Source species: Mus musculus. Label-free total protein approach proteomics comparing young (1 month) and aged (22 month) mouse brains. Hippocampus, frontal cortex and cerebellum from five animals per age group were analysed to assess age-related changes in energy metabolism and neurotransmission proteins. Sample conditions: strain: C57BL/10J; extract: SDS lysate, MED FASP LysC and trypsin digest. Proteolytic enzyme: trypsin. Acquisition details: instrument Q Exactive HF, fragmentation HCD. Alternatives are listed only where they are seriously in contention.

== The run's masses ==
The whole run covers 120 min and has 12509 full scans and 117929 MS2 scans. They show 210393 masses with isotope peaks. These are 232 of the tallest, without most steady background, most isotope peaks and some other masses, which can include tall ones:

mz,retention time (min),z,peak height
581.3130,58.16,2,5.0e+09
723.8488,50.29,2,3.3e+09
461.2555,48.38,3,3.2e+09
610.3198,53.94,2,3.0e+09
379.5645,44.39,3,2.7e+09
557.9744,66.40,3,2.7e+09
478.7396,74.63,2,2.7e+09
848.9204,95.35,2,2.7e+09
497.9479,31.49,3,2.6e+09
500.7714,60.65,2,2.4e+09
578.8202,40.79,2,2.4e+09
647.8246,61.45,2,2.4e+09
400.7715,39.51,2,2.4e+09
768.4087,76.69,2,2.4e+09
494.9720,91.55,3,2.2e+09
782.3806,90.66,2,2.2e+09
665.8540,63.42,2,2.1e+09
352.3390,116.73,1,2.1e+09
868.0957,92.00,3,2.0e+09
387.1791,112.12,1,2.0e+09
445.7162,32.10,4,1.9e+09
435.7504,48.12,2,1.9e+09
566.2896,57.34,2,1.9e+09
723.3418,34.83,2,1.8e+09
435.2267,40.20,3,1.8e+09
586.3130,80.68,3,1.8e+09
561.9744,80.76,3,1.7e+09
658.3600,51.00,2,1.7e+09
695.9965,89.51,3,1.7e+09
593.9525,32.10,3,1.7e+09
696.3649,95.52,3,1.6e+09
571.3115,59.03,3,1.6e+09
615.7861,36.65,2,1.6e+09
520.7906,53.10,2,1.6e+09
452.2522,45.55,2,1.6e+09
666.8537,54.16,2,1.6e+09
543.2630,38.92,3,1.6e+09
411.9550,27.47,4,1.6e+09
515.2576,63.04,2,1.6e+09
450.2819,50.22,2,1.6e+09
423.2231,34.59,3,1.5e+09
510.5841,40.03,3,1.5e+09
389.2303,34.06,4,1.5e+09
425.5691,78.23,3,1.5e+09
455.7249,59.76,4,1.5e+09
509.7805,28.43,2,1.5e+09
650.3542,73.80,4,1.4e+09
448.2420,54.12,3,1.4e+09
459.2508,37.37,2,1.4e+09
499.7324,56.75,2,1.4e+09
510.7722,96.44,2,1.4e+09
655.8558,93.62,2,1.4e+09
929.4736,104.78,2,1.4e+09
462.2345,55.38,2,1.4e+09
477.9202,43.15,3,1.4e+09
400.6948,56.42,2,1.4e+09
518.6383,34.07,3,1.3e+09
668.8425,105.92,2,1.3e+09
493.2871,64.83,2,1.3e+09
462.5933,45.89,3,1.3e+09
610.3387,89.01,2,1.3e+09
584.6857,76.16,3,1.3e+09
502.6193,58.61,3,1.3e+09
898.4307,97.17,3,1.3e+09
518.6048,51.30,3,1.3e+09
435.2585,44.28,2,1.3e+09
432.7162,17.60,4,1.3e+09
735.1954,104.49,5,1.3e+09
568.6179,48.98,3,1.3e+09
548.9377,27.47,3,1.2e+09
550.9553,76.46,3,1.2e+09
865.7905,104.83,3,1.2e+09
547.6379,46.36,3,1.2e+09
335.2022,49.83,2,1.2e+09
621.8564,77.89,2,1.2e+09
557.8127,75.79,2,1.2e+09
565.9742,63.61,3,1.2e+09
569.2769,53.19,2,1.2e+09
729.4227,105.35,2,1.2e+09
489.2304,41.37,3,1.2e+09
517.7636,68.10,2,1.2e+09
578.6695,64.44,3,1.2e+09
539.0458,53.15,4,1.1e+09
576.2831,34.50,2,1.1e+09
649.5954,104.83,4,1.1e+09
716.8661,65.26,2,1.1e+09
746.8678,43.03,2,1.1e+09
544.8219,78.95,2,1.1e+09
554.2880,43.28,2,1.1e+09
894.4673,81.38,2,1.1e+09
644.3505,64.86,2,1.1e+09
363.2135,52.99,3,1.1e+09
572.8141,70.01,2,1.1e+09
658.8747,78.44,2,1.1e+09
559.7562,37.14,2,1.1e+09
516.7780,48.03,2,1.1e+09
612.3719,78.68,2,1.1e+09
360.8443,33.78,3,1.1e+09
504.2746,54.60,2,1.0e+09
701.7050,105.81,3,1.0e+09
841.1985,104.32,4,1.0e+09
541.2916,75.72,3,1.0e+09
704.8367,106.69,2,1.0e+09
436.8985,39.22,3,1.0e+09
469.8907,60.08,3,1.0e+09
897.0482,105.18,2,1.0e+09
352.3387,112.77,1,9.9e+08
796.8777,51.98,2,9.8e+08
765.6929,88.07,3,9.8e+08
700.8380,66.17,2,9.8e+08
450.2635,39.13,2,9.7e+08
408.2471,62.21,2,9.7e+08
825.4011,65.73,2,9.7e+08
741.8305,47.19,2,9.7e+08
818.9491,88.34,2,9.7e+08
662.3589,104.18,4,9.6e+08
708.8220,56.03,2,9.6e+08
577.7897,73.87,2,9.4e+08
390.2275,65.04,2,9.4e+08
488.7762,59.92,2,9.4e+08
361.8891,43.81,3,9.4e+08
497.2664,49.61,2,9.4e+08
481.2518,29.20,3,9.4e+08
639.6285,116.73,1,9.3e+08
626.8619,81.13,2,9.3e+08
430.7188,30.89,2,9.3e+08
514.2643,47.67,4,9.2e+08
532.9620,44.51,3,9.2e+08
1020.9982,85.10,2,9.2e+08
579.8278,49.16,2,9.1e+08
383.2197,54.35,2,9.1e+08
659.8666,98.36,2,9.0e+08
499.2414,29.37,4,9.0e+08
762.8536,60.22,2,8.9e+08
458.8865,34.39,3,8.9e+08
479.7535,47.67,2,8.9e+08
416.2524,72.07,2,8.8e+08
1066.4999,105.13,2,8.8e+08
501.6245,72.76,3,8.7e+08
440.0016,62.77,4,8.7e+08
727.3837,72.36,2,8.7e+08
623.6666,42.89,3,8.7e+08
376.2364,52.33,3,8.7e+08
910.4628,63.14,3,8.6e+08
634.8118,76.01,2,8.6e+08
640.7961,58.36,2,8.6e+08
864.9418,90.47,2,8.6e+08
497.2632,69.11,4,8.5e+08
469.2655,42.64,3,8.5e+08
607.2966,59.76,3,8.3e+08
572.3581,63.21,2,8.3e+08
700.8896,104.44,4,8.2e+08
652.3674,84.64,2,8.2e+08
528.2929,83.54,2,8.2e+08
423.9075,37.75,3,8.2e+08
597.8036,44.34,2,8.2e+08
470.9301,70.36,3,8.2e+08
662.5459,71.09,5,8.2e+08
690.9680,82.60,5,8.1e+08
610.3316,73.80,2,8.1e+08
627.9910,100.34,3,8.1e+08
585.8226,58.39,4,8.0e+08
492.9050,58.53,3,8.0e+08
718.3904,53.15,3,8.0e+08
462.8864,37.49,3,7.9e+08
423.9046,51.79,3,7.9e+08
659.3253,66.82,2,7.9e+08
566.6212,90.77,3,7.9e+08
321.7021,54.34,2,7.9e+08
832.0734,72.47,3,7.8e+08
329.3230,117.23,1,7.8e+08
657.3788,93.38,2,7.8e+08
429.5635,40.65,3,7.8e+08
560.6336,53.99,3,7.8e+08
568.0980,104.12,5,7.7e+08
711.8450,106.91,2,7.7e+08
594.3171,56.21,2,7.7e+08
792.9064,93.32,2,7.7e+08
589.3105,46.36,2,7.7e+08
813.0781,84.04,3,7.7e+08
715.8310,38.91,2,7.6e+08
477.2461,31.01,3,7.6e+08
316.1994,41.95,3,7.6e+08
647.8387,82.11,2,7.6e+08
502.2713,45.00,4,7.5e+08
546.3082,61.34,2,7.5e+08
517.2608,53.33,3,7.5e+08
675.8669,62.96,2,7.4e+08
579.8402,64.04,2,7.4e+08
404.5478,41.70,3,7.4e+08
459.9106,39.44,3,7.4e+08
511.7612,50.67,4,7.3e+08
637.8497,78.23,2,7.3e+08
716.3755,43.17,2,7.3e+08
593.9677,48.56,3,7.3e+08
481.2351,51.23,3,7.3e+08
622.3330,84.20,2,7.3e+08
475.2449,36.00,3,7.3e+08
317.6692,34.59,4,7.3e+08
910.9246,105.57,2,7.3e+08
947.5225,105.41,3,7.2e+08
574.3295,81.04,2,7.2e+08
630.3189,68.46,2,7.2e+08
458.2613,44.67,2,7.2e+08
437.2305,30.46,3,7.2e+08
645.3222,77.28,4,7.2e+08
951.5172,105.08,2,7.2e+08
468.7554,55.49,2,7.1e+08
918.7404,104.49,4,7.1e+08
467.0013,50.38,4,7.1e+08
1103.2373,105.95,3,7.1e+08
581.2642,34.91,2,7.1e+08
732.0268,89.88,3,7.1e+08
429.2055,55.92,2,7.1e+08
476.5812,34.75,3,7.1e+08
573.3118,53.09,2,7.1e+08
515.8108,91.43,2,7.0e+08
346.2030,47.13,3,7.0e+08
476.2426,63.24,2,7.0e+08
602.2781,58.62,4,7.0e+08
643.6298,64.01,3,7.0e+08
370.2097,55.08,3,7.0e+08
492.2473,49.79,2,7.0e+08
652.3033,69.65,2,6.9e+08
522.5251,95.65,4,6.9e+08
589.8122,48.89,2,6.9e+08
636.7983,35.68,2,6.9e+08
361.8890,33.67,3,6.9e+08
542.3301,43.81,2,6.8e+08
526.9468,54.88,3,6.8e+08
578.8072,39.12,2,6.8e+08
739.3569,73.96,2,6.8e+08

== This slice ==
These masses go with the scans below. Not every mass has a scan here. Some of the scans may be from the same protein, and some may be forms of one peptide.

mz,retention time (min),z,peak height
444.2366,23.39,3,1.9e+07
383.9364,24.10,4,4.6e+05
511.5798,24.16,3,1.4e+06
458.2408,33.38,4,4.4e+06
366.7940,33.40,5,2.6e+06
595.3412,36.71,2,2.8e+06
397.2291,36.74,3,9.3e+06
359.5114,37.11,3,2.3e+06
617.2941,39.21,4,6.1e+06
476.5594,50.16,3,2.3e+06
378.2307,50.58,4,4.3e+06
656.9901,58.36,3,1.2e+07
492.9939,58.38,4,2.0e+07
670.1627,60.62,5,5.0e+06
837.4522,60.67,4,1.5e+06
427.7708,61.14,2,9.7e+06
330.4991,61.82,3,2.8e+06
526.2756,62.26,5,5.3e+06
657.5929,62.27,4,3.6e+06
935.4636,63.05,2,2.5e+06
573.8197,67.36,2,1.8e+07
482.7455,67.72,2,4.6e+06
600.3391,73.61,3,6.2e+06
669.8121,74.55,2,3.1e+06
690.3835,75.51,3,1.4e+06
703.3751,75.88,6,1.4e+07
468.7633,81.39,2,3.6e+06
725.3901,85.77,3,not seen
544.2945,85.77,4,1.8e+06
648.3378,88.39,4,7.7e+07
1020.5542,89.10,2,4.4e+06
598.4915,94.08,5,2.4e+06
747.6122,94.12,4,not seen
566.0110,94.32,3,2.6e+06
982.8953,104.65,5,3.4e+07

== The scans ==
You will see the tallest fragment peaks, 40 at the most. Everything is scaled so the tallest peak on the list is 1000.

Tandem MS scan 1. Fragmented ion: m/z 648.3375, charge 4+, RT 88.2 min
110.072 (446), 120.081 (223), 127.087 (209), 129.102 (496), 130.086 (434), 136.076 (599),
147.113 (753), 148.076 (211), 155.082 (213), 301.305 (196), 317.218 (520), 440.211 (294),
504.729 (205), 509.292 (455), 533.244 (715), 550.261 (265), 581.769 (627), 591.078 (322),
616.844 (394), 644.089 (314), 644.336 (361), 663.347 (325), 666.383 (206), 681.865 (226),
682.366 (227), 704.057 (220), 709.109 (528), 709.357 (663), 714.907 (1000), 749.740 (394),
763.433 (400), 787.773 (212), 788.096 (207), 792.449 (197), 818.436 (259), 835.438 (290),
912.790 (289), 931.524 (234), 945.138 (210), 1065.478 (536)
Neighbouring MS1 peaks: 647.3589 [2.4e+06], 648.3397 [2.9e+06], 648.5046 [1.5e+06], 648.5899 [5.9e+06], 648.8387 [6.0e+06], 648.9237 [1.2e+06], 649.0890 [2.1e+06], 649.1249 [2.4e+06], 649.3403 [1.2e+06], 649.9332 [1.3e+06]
Ions assigned: y1 (147.113), y9++ (616.844), y10++ (666.383), y11++ (714.907), b12++ (581.769), y1-H2O (129.102), y1-NH3 (130.086), prec-NH3++++ (644.089), prec-NH3++++ isotope (644.336)
Best candidate: VTSLAPGSCCSRPVLWSLWRMLK, possible, 60%

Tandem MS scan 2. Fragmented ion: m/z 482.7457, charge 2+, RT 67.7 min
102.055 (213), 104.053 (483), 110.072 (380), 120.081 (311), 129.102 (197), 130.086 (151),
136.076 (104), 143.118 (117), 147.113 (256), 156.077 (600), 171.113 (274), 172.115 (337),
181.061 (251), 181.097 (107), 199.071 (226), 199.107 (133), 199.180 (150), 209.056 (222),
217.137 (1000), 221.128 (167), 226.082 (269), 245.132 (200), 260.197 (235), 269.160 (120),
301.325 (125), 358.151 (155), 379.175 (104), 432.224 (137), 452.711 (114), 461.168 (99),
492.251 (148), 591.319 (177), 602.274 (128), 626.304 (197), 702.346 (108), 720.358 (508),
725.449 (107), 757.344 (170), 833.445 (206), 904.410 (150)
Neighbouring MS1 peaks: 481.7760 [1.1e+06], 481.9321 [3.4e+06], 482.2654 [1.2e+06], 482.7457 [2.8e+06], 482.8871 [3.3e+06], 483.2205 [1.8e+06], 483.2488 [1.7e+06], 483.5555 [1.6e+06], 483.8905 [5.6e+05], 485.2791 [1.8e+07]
Ions assigned: y1 (147.113), y2 (260.197), y4 (492.251), y5 (591.319), y6 (720.358), y7 (833.445), b2 (245.132), y1-H2O (129.102), y1-NH3 (130.086), y6-H2O (702.346), a2 (217.137), int EVCE (461.168), imm. E (102.055), imm. M (104.053)
Best candidate: MLEVCELK, confident, 99%

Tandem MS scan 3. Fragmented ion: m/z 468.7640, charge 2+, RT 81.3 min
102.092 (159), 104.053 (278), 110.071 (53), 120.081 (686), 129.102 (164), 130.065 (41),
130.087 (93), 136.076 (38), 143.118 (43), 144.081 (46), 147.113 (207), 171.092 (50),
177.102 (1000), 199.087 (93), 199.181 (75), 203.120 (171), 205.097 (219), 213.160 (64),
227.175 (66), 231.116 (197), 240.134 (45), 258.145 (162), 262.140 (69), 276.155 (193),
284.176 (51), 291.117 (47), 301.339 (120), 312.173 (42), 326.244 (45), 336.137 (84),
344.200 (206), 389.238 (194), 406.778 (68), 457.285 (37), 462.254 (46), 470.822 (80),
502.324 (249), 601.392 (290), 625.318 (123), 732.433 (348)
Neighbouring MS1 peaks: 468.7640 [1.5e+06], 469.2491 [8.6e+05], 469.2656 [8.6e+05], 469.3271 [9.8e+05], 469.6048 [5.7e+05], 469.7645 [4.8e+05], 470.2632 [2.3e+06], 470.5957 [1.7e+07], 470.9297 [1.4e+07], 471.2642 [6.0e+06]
Ions assigned: y1 (147.113), y2 (276.155), y3 (389.238), y4 (502.324), y5 (601.392), y6 (732.433), b2 (205.097), b3 (336.137), y1-H2O (129.102), y1-NH3 (130.087), y2-H2O (258.145), a2 (177.102), int LI-CO (199.181), int MV-CO (203.120), int VL (213.160), int LI (227.175), int MV (231.116), int VLI (326.244), int MVL (344.200), int MVLI (457.285), imm. M (104.053), imm. F (120.081)
Best candidate: GFMVLIEK, confident, 99%

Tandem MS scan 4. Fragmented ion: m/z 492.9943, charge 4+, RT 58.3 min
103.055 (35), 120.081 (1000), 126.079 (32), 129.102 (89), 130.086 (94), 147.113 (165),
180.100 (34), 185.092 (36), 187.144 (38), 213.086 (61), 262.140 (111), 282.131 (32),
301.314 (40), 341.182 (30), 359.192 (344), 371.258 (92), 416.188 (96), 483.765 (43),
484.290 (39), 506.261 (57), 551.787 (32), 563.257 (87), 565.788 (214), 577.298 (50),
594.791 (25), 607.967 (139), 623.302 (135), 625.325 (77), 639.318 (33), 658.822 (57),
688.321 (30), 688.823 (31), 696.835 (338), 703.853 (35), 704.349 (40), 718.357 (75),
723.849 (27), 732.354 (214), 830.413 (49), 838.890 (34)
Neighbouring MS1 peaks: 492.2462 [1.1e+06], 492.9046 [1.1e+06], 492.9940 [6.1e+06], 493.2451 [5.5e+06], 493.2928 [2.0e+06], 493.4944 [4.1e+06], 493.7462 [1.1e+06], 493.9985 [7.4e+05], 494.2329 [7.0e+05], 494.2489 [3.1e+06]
Ions assigned: y1 (147.113), y2 (262.140), y3 (359.192), y3++ (180.100), y4 (506.261), y5 (577.298), y12++ (703.853), y16+++ (607.967), b5 (563.257), b5++ (282.131), b10++ (565.788), b11++ (639.318), b12++ (696.835), b13++ (732.354), y1-H2O (129.102), y1-NH3 (130.086), y3-H2O (341.182), y14-H2O++ (830.413), b12-NH3++ (688.321), int DP-CO (185.092), int DP (213.086), int GSRD (416.188), imm. F (120.081), b12-NH3++ isotope (688.823), y12++ isotope (704.349)
Best candidate: FGSRDPVRTNFDAFPDK, confident, 99%

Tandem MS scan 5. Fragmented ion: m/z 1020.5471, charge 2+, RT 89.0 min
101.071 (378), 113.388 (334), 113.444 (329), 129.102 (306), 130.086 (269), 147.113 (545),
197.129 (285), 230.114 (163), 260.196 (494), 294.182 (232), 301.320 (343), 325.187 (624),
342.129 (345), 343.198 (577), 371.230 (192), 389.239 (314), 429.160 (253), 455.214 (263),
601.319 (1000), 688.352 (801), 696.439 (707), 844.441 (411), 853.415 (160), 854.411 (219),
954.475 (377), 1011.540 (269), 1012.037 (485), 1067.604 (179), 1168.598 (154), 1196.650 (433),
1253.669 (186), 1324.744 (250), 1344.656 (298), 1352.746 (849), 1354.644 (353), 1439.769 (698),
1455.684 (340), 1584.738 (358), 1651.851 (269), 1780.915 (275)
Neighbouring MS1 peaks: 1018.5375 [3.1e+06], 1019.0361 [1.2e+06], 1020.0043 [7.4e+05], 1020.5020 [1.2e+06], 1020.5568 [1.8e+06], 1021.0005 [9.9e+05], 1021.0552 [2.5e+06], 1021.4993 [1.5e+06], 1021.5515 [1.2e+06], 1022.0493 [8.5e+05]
Ions assigned: none
Best candidate: unassigned

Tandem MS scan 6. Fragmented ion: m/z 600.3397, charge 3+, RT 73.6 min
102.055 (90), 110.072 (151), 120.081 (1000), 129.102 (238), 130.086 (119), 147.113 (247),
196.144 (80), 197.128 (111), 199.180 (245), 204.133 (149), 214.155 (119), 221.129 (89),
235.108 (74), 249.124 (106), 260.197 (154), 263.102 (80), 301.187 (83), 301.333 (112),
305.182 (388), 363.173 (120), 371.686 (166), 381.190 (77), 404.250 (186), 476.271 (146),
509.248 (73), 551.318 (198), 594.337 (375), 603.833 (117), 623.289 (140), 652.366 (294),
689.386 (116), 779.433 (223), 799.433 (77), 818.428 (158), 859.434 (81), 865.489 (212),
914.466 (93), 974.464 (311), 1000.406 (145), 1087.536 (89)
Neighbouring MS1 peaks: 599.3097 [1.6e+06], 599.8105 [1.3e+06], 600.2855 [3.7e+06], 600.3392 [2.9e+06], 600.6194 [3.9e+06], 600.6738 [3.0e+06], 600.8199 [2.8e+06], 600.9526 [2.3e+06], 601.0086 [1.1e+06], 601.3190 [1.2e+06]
Ions assigned: y1 (147.113), y2 (260.197), y4 (476.271), y6 (689.386), y7 (818.428), y15++ (779.433), y1-H2O (129.102), y1-NH3 (130.086), b8-H2O++ (404.250), b9-NH3 (865.489), b12-H2O++ (603.833), a2 (214.155), a3 (301.187), prec-H2O+++ (594.337), imm. E (102.055)
Best candidate: QISVRGLAGVENVSELK, probable, 90%

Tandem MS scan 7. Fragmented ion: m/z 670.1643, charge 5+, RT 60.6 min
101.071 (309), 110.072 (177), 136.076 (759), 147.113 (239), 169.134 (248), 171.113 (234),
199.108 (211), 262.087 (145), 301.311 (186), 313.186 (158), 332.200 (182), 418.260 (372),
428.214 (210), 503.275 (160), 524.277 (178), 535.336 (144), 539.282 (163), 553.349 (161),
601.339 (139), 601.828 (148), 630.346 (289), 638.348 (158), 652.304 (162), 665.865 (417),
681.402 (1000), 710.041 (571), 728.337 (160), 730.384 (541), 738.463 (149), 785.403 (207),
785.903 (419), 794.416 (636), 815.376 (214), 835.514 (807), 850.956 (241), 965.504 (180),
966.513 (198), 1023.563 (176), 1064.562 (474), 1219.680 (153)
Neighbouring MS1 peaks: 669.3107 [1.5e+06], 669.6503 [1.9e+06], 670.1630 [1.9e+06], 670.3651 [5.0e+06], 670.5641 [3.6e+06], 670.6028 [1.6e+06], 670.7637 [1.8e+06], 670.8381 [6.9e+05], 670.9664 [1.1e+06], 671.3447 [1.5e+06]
Ions assigned: y1 (147.113), y7 (738.463), y8 (835.514), y8++ (418.260), y12++ (630.346), y13++ (665.865), y14++ (730.384), y15++ (794.416), y16++ (850.956), y18++ (965.504), y20++ (1064.562), y20+++ (710.041), b5 (553.349), b6 (681.402), b10 (1023.563), b12 (1219.680), y15-H2O++ (785.403), y15-NH3++ (785.903), b5-H2O (535.336), b6-H2O++ (332.200), b10-H2O++ (503.275), b12-H2O++ (601.339), b12-NH3++ (601.828), int AV (171.113), int PT (199.108), int TQPT (428.214), int PTSGPV (539.282), imm. Q (101.071), imm. H (110.072)
Best candidate: VRVPTQPTSGPVPTTQIQEASAEHPPAVAPRK, probable, 90%

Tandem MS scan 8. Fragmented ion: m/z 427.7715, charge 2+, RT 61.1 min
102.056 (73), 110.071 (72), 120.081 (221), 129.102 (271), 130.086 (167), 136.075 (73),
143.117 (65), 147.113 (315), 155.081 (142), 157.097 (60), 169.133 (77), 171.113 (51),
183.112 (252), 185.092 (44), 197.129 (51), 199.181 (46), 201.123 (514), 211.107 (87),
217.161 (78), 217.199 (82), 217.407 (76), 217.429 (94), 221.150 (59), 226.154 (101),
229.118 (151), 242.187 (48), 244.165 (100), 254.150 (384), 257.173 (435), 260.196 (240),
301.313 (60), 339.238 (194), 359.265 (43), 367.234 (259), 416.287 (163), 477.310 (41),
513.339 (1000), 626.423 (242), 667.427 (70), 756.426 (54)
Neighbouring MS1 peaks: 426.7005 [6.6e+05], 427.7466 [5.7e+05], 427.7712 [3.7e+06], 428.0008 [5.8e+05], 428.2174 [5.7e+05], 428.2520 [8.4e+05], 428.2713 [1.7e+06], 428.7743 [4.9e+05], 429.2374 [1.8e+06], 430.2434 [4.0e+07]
Ions assigned: y1 (147.113), y2 (260.196), y3 (359.265), y4 (416.287), y5 (513.339), y5++ (257.173), y6 (626.423), b2 (229.118), y1-H2O (129.102), y1-NH3 (130.086), y2-H2O (242.187), b2-H2O (211.107), a1 (102.056), a2 (201.123), int PG (155.081), int GV (157.097), int PGV (254.150), int VLPG (367.234)
Best candidate: EVLPGVIK, confident, 99%

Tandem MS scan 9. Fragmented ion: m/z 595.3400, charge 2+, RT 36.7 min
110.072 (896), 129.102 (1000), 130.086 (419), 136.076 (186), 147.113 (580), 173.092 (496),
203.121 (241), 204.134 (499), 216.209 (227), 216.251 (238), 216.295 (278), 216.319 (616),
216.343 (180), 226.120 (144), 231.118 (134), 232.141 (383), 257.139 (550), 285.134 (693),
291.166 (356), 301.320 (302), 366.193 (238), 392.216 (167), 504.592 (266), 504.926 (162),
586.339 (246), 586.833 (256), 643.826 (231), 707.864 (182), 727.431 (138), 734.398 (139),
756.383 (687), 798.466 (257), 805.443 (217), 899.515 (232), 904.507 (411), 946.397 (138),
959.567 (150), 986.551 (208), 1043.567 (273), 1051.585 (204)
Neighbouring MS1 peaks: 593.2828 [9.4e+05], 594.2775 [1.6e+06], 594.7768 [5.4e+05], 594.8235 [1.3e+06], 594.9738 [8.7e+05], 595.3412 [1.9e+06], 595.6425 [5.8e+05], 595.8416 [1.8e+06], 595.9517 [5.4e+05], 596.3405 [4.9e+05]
Ions assigned: y1 (147.113), y2 (204.134), y3 (291.166), y4 (392.216), y9 (959.567), b2 (231.118), b6 (727.431), b7 (798.466), b8 (899.515), b9 (986.551), b10 (1043.567), y1-H2O (129.102), y1-NH3 (130.086), a2 (203.121), prec-H2O++ (586.339), prec-NH3++ (586.833)
Best candidate: MVIRNIATSGK, confident, 99%

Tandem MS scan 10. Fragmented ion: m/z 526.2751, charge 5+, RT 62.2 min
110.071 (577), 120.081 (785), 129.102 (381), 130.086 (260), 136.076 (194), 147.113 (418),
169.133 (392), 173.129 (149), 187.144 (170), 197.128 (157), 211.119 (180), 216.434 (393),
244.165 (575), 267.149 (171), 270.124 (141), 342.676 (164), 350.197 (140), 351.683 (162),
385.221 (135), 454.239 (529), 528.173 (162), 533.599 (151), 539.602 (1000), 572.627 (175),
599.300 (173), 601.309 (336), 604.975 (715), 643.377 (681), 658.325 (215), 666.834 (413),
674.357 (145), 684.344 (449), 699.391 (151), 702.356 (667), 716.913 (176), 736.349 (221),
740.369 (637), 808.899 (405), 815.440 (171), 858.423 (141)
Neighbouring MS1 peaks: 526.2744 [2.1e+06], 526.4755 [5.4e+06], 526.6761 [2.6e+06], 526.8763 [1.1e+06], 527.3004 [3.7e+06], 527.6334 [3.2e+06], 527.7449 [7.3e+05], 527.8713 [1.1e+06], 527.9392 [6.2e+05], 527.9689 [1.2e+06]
Ions assigned: y1 (147.113), y12++ (666.834), y13++ (740.369), y14++ (808.899), y14+++ (539.602), y15+++ (572.627), y16+++ (604.975), b4 (454.239), b5 (601.309), b6 (702.356), b6++ (351.683), b7 (815.440), y1-H2O (129.102), y1-NH3 (130.086), y4-H2O (385.221), y12-NH3++ (658.325), b2-NH3 (211.119), b6-H2O (684.344), b6-H2O++ (342.676), a6 (674.357), int PV-CO (169.133), int PV (197.128), imm. H (110.071), imm. F (120.081), imm. Y (136.076)
Best candidate: ARPEFTLPVHFYGRVEHTSQGAK, probable, 90%

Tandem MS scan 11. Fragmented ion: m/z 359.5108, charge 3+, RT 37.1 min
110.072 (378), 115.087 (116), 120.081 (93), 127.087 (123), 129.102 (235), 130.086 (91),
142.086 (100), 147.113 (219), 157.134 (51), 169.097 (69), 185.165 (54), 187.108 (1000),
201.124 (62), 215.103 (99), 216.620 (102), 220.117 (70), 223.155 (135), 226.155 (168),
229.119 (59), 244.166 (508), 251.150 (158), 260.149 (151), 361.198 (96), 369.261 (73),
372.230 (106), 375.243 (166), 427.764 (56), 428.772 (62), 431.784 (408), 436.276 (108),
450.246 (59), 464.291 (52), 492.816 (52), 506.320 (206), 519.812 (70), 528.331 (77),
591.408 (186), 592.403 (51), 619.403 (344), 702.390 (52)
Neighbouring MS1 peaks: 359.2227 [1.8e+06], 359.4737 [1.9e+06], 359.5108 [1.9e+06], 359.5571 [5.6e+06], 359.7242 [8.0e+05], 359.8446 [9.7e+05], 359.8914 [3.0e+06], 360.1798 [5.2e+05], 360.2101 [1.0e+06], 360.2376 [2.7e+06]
Ions assigned: y1 (147.113), y6 (702.390), y1-H2O (129.102), y1-NH3 (130.086), y2-NH3 (201.124), a2 (115.087), imm. H (110.072), imm. F (120.081)
Best candidate: AACESFHLAK, possible, 60%

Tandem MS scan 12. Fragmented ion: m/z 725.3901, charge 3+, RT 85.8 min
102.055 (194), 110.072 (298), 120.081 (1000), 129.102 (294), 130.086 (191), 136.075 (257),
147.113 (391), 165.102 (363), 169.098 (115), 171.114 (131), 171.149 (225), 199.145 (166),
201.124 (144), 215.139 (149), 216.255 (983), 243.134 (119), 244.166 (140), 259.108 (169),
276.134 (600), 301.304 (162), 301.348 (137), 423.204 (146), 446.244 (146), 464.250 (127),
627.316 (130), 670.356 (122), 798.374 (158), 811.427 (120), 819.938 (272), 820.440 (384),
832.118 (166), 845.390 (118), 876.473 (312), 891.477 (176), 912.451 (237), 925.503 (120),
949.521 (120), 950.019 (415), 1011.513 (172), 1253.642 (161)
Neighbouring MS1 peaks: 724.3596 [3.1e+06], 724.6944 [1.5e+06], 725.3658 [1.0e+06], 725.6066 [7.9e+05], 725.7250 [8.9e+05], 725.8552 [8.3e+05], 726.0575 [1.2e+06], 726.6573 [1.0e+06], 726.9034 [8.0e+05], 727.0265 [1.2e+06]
Ions assigned: y1 (147.113), y7 (876.473), y11++ (670.356), y14++ (819.938), y16++ (950.019), b2 (276.134), b3 (423.204), y1-H2O (129.102), y1-NH3 (130.086), y14-NH3++ (811.427), b2-NH3 (259.108), int IG (171.114), int SL (201.124), int IE-CO (215.139), int IE (243.134), imm. E (102.055), imm. H (110.072), imm. F (120.081), y14++ isotope (820.440)
Best candidate: FQFIGIENIHVMRNSLQK, probable, 90%

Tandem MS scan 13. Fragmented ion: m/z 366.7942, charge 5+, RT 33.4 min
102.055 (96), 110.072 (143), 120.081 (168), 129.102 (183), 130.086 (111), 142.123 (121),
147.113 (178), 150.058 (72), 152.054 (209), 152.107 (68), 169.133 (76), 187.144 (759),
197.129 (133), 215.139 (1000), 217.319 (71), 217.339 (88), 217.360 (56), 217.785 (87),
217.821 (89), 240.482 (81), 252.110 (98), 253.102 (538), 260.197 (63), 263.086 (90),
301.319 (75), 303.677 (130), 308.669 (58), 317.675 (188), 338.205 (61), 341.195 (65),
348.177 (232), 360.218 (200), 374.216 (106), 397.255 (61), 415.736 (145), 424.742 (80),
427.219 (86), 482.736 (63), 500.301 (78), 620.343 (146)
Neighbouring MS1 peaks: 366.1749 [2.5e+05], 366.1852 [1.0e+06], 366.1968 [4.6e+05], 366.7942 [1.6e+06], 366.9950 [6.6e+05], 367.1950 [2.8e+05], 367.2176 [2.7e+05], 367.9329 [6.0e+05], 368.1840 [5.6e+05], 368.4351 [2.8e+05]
Ions assigned: y1 (147.113), y2 (260.197), y3 (397.255), y5++ (341.195), y7++ (427.219), b5++ (317.675), b6++ (374.216), b7++ (424.742), y1-H2O (129.102), y1-NH3 (130.086), y8-H2O++ (482.736), b5-H2O++ (308.669), b7-H2O++ (415.736), imm. E (102.055), imm. H (110.072), imm. F (120.081)
Best candidate: GRRYTLTEGDFHHLK, confident, 99%

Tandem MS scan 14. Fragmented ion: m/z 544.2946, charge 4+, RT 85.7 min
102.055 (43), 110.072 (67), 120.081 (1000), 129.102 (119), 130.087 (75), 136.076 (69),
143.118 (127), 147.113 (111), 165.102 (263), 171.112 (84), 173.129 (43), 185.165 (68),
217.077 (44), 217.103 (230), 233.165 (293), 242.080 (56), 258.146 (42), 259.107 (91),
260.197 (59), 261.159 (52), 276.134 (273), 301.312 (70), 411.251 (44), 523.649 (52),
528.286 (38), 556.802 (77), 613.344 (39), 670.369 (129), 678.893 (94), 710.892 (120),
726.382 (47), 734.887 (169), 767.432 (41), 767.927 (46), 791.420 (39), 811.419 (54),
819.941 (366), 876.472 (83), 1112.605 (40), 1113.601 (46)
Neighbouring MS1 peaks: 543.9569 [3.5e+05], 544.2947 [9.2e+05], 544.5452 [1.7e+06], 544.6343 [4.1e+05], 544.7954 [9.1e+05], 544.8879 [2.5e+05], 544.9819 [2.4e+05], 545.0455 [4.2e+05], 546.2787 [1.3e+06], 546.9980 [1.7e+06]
Same neutral mass as scan 12, in a different charge state and at about the same time. The peaks in common include scan 12's b2, y1, y7, y11++ and y14++.
Ions assigned: y1 (147.113), y7 (876.472), y9 (1112.605), y9++ (556.802), y10++ (613.344), y11++ (670.369), y12++ (734.887), y14++ (819.941), b2 (276.134), y1-H2O (129.102), y1-NH3 (130.087), y2-NH3 (258.146), y14-NH3++ (811.419), b2-NH3 (259.107), int IG-CO (143.118), int IG (171.112), int FI-CO (233.165), int FI (261.159), imm. E (102.055), imm. H (110.072), imm. F (120.081), y9 isotope (1113.601)
Best candidate: FQFIGIENIHVMRNSLQK, confident, 99%

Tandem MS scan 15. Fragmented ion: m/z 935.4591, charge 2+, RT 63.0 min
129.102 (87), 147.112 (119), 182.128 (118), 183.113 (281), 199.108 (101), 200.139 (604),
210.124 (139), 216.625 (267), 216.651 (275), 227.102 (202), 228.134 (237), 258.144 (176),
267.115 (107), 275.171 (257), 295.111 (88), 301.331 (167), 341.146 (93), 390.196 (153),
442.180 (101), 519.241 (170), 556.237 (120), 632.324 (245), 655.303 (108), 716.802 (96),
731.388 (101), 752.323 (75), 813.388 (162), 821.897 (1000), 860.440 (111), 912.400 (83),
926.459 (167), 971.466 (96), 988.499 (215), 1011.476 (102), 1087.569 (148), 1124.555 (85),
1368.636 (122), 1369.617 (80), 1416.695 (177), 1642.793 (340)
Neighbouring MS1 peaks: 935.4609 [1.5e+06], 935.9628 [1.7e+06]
Ions assigned: y1 (147.112), y2 (275.171), y3 (390.196), y4 (519.241), y5 (632.324), y6 (731.388), y7 (860.440), y8 (988.499), y9 (1087.569), y13 (1416.695), y15 (1642.793), y15++ (821.897), b2 (228.134), b7 (655.303), y1-H2O (129.102), y2-NH3 (258.144), y8-NH3 (971.466), y15-NH3++ (813.388), b2-H2O (210.124), a2 (200.139), prec-H2O++ (926.459), int PE-CO (199.108), int PE (227.102), int PEGG (341.146), int PEGGSQ (556.237)
Best candidate: QVPEGGSQVQEVLEDQK, confident, 99%

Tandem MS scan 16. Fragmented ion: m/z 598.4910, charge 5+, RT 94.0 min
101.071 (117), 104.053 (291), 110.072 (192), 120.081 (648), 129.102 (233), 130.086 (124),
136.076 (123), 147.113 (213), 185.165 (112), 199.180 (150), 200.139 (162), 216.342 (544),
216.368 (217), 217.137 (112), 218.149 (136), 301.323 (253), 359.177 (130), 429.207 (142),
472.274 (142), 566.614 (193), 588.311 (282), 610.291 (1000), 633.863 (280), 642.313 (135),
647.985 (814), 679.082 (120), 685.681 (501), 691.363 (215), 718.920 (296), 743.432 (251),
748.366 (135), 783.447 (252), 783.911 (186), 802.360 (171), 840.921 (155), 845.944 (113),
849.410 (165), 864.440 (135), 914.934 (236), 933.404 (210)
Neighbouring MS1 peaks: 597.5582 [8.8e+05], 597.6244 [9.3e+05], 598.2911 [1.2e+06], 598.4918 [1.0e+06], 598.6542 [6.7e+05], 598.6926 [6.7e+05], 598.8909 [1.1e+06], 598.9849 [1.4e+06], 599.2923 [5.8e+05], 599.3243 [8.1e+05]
Ions assigned: y1 (147.113), y15++ (849.410), y15+++ (566.614), y16++ (914.934), y16+++ (610.291), y17+++ (647.985), y18+++ (685.681), y20+++ (748.366), b7 (802.360), b8 (933.404), y1-H2O (129.102), y1-NH3 (130.086), imm. Q (101.071), imm. M (104.053), imm. H (110.072), imm. F (120.081)
Best candidate: FQHQGFGMLLMEEAERIAREEHGSGK as its M+1 isotope, probable, 90%

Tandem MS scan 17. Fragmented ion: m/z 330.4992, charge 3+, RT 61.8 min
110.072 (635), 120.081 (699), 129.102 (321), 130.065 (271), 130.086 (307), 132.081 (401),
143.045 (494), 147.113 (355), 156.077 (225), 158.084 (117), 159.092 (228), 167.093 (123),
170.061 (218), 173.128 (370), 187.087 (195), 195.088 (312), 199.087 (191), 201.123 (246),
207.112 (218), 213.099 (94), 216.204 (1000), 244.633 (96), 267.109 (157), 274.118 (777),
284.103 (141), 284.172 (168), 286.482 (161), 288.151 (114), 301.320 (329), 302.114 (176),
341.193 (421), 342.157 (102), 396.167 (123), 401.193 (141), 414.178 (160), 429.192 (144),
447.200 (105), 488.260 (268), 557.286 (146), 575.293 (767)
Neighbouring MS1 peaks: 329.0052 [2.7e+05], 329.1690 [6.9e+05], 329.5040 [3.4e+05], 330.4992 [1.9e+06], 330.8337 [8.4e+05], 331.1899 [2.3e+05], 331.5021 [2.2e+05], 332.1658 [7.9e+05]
Ions assigned: y1 (147.113), y2 (284.172), y3 (341.193), y4 (488.260), y4++ (244.633), y5 (575.293), y5++ (288.151), b2 (302.114), y1-H2O (129.102), y1-NH3 (130.086), y5-H2O (557.286), b2-H2O (284.103), a2 (274.118), int GH-CO (167.093), int IS-CO (173.128), int GH (195.088), int IS (201.123), int FGH (342.157), imm. H (110.072), imm. F (120.081), imm. W (159.092)
Best candidate: DWISFGHK, confident, 99%

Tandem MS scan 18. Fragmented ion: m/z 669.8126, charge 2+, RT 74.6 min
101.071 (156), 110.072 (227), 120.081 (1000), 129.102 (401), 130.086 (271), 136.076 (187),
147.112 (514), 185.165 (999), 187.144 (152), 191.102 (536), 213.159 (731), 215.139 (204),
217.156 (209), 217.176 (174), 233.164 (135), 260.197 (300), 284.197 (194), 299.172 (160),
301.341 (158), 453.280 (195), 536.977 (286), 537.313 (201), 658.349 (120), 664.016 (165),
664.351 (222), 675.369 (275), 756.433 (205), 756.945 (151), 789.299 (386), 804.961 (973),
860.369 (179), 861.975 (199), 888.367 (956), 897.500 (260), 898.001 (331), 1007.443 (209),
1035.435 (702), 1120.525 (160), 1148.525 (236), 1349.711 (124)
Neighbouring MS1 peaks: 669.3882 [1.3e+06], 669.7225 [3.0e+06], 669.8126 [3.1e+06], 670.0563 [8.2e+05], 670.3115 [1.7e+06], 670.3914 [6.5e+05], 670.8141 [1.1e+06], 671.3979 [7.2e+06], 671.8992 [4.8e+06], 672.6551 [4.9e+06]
Ions assigned: y2 (191.102), b7 (789.299), b8 (888.367), b9 (1035.435), b10 (1148.525), a8 (860.369), a9 (1007.443), a10 (1120.525), imm. F (120.081)
Best candidate: DRDSDEAVFLTA, probable, 90%

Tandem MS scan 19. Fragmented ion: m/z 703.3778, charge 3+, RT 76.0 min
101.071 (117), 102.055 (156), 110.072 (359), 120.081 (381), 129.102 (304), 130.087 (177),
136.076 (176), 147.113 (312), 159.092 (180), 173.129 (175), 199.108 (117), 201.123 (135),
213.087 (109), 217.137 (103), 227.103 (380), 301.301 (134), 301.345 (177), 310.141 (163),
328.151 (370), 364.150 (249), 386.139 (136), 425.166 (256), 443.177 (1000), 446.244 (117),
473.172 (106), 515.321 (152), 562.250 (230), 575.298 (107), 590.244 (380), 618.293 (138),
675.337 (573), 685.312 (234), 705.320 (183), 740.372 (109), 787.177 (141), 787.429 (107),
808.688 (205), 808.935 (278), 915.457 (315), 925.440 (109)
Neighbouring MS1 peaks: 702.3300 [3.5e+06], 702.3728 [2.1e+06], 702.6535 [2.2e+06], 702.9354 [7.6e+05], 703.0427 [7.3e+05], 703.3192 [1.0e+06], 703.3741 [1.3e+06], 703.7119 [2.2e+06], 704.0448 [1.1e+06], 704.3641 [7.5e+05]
Ions assigned: y1 (147.113), y5 (515.321), b8++ (446.244), b13++ (740.372), y1-H2O (129.102), y1-NH3 (130.087), y4-NH3++ (201.123), imm. Q (101.071), imm. E (102.055), imm. H (110.072), imm. W (159.092)
Best candidate: LLQRGHGEWAEAMLPTLGK as its M+1 isotope, possible, 60%

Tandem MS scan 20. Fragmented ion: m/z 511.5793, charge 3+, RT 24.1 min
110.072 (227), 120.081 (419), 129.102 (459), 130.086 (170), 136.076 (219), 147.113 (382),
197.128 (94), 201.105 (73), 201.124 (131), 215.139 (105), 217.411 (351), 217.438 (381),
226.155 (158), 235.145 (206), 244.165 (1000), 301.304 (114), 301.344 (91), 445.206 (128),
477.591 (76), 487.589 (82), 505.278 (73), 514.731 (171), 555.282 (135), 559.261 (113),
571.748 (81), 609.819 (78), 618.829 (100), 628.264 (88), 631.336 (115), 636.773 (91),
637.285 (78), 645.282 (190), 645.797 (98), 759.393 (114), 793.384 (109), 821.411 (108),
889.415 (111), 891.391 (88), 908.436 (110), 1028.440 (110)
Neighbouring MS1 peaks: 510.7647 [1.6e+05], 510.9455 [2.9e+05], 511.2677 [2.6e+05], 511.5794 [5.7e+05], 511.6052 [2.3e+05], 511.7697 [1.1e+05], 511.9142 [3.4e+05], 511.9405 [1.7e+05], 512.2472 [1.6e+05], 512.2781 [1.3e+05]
Ions assigned: y1 (147.113), y2 (244.165), b4 (555.282), b7++ (445.206), b9++ (559.261), b11++ (645.282), y1-H2O (129.102), y1-NH3 (130.086), y2-H2O (226.155), b11-NH3++ (636.773), imm. H (110.072), imm. F (120.081), imm. Y (136.076)
Best candidate: FNHRYGNLDGDPK, probable, 90%

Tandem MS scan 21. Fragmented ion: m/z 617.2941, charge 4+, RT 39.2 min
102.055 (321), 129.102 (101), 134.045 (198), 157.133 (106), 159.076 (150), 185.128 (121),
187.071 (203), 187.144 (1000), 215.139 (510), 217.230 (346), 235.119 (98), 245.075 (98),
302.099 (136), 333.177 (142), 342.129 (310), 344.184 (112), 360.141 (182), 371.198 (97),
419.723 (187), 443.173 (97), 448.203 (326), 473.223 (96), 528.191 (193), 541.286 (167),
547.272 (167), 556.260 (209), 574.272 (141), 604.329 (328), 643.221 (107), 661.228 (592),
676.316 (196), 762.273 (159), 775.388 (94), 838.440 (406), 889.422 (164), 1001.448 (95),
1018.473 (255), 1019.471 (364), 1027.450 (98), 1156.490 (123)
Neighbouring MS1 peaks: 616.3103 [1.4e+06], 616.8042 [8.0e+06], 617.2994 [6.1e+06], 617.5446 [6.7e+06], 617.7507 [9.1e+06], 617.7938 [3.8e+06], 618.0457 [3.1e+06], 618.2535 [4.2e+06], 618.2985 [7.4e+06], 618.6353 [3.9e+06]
Ions assigned: y6 (604.329), y7++ (371.198), y8 (838.440), y8++ (419.723), y11++ (541.286), b2 (185.128), b10 (1027.450), b11 (1156.490), y1-H2O (129.102), a2 (157.133), imm. E (102.055)
Best candidate: IATIHECDSGEASAAATPHPATTSK, probable, 90%

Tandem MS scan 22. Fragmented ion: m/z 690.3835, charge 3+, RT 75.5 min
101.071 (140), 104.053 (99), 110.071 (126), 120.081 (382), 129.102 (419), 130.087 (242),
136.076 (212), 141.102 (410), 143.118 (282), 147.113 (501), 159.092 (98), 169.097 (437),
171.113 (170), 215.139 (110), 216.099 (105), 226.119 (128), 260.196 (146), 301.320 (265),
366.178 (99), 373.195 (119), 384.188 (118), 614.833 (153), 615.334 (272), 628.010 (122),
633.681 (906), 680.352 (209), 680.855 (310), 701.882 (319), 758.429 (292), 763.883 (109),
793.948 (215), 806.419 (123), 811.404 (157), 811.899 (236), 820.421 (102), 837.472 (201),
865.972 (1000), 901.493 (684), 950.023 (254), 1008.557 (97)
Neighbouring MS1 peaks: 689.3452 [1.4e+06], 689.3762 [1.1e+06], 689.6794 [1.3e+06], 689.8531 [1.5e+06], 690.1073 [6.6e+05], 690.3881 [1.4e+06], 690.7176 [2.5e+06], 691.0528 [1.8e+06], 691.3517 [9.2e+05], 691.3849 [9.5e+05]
Ions assigned: y1 (147.113), y2 (260.196), y13++ (701.882), y14++ (758.429), y15++ (793.948), y16++ (837.472), y17++ (865.972), y18++ (901.493), y19++ (950.023), y19+++ (633.681), b2 (171.113), y1-H2O (129.102), y1-NH3 (130.087), a2 (143.118), int AP-CO (141.102), int AP (169.097), int SQ (216.099), int PAG (226.119), int PAGSA (384.188), imm. Q (101.071)
Best candidate: VAPAGSAISNASGERLSQLLK, probable, 90%

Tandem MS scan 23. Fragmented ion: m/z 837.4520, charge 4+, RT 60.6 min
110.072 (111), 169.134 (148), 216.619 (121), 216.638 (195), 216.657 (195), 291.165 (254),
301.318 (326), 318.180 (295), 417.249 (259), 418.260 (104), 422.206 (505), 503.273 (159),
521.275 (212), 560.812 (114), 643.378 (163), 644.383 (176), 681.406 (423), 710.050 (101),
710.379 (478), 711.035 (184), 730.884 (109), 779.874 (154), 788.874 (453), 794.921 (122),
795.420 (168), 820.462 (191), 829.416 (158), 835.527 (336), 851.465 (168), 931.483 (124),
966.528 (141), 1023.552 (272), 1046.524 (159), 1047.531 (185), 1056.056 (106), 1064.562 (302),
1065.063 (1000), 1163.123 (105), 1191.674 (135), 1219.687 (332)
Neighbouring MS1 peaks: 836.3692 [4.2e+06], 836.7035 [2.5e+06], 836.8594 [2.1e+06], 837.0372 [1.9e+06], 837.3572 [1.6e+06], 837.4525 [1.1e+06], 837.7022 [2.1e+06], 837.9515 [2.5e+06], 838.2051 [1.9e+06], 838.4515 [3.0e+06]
Same neutral mass as scan 7, at another charge and at about the same time. Shared peaks include scan 7's b6, b10, b12, y8, y8++, y20++ and y20+++.
Ions assigned: y8 (835.527), y8++ (418.260), y20++ (1064.562), y20+++ (710.050), b6 (681.406), b9 (966.528), b10 (1023.552), b11++ (560.812), b12 (1219.687), y20-NH3++ (1056.056), b10-H2O++ (503.273), imm. H (110.072)
Best candidate: VRVPTQPTSGPVPTTQIQEASAEHPPAVAPRK, possible, 60%

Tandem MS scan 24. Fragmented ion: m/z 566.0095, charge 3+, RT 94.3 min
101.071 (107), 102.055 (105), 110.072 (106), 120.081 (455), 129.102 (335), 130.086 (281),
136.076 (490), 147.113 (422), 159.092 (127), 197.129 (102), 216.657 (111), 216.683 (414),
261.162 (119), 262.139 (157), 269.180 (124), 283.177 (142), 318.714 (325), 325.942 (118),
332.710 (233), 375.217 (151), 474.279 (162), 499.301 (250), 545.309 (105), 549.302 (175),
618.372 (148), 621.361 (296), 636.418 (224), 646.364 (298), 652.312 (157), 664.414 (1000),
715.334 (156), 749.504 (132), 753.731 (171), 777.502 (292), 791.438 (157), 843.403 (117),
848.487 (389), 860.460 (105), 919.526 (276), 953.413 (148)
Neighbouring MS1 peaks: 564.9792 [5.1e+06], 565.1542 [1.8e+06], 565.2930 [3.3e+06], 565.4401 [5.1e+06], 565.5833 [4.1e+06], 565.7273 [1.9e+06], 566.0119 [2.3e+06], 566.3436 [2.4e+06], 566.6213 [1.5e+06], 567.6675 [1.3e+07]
Ions assigned: y1 (147.113), y2 (262.139), y5 (621.361), y8 (848.487), y9 (919.526), b5++ (283.177), b6 (664.414), b6++ (332.710), b7 (777.502), y1-H2O (129.102), y1-NH3 (130.086), a6 (636.418), a7 (749.504), int PV (197.129), int IF (261.162), imm. F (120.081)
Best candidate: PIRTPVIAGGIFVIDK, confident, 99%

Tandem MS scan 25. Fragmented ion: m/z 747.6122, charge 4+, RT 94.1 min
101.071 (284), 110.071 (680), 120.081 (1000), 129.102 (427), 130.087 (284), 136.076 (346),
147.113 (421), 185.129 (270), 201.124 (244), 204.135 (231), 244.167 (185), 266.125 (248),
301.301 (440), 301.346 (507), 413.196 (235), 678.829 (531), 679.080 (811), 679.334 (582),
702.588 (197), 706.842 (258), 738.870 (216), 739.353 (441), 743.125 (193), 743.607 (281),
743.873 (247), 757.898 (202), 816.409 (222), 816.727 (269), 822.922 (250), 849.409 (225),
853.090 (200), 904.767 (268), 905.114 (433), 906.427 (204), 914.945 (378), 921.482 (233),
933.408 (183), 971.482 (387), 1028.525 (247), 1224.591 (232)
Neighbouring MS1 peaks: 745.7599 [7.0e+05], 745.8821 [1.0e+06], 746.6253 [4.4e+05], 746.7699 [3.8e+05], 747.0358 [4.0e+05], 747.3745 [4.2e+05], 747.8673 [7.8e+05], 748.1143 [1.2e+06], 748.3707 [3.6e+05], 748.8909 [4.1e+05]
Ions assigned: y1 (147.113), y2 (204.135), y15++ (849.409), y16++ (914.945), y17++ (971.482), y22+++ (816.409), y24+++ (904.767), y24++++ (678.829), b3 (413.196), b8 (933.408), y1-H2O (129.102), y1-NH3 (130.087), y16-NH3++ (906.427), imm. Q (101.071), imm. H (110.071), imm. F (120.081), y24++++ isotope (679.080), y24++++ 2nd isotope (679.334)
Best candidate: FQHQGFGMLLMEEAERIAREEHGSGK, probable, 90%

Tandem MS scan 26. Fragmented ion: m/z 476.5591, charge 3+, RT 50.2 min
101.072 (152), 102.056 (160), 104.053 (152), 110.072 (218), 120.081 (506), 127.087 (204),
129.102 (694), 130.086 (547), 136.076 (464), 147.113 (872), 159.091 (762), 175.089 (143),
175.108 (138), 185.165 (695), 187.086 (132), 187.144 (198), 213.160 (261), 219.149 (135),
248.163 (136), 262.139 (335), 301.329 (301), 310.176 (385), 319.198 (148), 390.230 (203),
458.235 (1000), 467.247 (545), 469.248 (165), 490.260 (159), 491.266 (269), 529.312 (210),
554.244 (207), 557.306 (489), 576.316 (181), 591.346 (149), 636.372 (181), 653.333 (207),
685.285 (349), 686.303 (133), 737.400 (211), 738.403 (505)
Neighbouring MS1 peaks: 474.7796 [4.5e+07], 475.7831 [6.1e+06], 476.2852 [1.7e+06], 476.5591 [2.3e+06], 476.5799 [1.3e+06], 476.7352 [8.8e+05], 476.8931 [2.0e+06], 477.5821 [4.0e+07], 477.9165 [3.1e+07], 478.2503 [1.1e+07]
Ions assigned: y1 (147.113), y2 (310.176), y4 (554.244), y5 (685.285), b4 (458.235), b5 (557.306), y1-H2O (129.102), y1-NH3 (130.086), a5 (529.312), imm. E (102.056), imm. M (104.053), imm. Y (136.076), imm. W (159.091)
Best candidate: RTAEVWMDEYK, confident, 99%

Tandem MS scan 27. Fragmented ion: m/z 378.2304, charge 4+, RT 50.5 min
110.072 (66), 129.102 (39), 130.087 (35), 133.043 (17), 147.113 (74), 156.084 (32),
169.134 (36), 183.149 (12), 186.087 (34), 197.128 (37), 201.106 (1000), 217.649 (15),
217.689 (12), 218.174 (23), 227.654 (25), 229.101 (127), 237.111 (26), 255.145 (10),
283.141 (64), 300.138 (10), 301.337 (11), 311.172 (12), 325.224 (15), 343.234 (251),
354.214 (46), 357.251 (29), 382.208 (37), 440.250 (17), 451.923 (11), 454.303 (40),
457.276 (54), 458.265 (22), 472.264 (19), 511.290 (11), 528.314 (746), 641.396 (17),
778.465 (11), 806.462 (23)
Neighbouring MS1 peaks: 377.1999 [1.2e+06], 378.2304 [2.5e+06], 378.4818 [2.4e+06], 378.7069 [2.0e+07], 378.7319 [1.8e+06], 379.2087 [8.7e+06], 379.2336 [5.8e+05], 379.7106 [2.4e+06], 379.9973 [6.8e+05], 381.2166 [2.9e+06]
Ions assigned: y1 (147.113), y3 (357.251), y4 (454.303), y4++ (227.654), b2 (186.087), b7 (806.462), b8++ (472.264), y1-H2O (129.102), y1-NH3 (130.087), a7 (778.465), imm. H (110.072)
Best candidate: NARLTHLHLPPLK, confident, 99%

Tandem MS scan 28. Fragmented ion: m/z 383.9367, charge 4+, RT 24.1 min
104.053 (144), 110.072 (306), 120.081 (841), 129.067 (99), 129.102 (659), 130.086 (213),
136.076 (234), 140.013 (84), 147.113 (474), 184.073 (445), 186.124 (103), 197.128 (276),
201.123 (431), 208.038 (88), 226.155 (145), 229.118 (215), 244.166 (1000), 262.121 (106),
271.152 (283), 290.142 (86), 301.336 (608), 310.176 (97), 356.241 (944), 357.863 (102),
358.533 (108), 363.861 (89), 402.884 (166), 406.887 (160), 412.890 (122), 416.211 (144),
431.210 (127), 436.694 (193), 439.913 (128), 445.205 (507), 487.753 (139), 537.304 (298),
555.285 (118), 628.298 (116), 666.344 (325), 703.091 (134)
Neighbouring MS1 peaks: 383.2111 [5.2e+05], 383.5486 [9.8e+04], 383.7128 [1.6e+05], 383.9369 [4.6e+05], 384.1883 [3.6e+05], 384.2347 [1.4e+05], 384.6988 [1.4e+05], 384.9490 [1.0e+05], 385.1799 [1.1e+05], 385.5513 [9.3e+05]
The same neutral mass as scan 20, at another charge and at about the same time. Shared peaks include that scan's b4, b7++, y1 and y2.
Ions assigned: y1 (147.113), y2 (244.166), y4 (416.211), b2 (262.121), b4 (555.285), b7++ (445.205), y1-H2O (129.102), y1-NH3 (130.086), y2-H2O (226.155), b7-NH3++ (436.694), imm. H (110.072), imm. F (120.081), imm. Y (136.076)
Best candidate: FNHRYGNLDGDPK, confident, 99%

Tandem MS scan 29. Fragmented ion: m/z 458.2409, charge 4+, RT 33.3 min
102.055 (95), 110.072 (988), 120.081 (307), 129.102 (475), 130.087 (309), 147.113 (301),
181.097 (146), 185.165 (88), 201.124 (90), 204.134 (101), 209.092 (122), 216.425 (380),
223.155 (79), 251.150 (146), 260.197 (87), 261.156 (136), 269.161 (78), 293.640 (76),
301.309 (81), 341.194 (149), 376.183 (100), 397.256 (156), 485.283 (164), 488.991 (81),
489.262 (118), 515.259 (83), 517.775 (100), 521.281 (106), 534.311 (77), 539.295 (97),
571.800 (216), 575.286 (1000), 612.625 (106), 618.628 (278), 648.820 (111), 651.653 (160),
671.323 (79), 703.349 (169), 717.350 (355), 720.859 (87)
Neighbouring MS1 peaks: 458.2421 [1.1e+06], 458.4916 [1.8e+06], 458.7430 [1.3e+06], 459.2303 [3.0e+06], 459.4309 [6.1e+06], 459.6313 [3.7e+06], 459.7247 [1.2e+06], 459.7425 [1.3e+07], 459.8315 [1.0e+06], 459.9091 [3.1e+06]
Same neutral mass as scan 13, in a different charge state and at about the same time. The peaks in common include scan 13's y1, y2, y3 and y5++.
Ions assigned: y1 (147.113), y2 (260.197), y3 (397.256), y4 (534.311), y5++ (341.194), b8++ (489.262), b9++ (517.775), b10++ (575.286), b11++ (648.820), b12++ (717.350), y1-H2O (129.102), y1-NH3 (130.087), int HL-CO (223.155), int HL (251.150), imm. E (102.055), imm. H (110.072), imm. F (120.081)
Best candidate: GRRYTLTEGDFHHLK, confident, 99%

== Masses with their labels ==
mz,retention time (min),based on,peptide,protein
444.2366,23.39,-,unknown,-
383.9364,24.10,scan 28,FNHRYGNLDGDPK,Mtmr7
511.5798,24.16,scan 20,FNHRYGNLDGDPK,Mtmr7
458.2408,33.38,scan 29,GRRYTLTEGDFHHLK,Cbarp
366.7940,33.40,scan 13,GRRYTLTEGDFHHLK,Cbarp
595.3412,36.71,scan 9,MVIRNIATSGK,Pygm
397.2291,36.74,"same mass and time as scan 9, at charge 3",MVIRNIATSGK,Pygm
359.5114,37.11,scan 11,AACESFHLAK (uncertain),"Elp3, if the peptide is right"
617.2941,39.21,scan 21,IATIHECDSGEASAAATPHPATTSK,Cbarp
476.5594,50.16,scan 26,RTAEVWMDEYK,Galnt16 (or a close relative)
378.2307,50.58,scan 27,NARLTHLHLPPLK,Cbarp
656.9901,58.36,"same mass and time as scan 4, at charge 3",FGSRDPVRTNFDAFPDK,Pygm
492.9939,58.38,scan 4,FGSRDPVRTNFDAFPDK,Pygm
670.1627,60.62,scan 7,VRVPTQPTSGPVPTTQIQEASAEHPPAVAPRK,Ndufv3
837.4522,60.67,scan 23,VRVPTQPTSGPVPTTQIQEASAEHPPAVAPRK (uncertain),"Ndufv3, if the peptide is right"
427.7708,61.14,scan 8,EVLPGVIK,Galnt16
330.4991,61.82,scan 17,DWISFGHK,Mtmr7 (or a close relative)
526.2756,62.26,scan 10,ARPEFTLPVHFYGRVEHTSQGAK,Pygm
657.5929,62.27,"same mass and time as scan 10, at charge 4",ARPEFTLPVHFYGRVEHTSQGAK,Pygm
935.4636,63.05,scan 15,QVPEGGSQVQEVLEDQK,Ndufv3
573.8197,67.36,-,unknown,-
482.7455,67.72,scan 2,MLEVCELK,Mtmr7
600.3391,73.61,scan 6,QISVRGLAGVENVSELK,Pygm
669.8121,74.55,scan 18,DRDSDEAVFLTA,Mtmr7
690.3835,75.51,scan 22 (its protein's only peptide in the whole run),VAPAGSAISNASGERLSQLLK,Mib1 (rests on one peptide)
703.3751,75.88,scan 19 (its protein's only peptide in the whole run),LLQRGHGEWAEAMLPTLGK as its M+1 isotope (uncertain),"Mib1, if the peptide is right (rests on one peptide)"
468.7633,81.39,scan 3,GFMVLIEK,Mtmr7 (or a close relative)
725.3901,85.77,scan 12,FQFIGIENIHVMRNSLQK,Mtmr7
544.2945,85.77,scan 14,FQFIGIENIHVMRNSLQK,Mtmr7
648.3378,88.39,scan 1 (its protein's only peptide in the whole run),VTSLAPGSCCSRPVLWSLWRMLK (uncertain),"Myo1c, if the peptide is right (rests on one peptide)"
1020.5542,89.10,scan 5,unknown,-
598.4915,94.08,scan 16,FQHQGFGMLLMEEAERIAREEHGSGK as its M+1 isotope,Elp3
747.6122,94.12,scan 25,FQHQGFGMLLMEEAERIAREEHGSGK,Elp3
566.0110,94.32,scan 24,PIRTPVIAGGIFVIDK,Galnt16
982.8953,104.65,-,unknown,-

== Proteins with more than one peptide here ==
- Scans 2, 3, 12, 14, 17, 18, 20 and 28: 6 peptides of Phosphatidylinositol-3-phosphate phosphatase MTMR7 (Mtmr7, Q9Z2C9). These scans cover residues 268-293, 365-393 and 649-660 of its 660 residues. 2 of the peptides could also come from a close relative.
- Scans 4, 6, 9 and 10: 4 peptides of Glycogen phosphorylase, muscle form (Pygm, Q9WUB3). These scans cover residues 13-29, 193-215, 317-333 and 801-811 of its 842 residues.
- Scans 7 and 15: 2 peptides of NADH dehydrogenase (Ubiquinone) flavoprotein 3 (Ndufv3, Q91WP8). These scans cover residues 296-327 and 356-372 of its 469 residues. Scan 23 may belong here too.
- Scans 8, 24 and 26: 3 peptides of Polypeptide N-acetylgalactosaminyltransferase 16 (Galnt16, Q9JJ61). These scans cover residues 286-301, 369-379 and 429-436 of its 558 residues. 1 of the peptides could also come from a close relative.
- Scans 13, 21, 27 and 29: 3 peptides of Voltage-dependent calcium channel beta subunit-associated regulatory protein (Cbarp, Q66L44). These scans cover residues 146-198 of its 698 residues.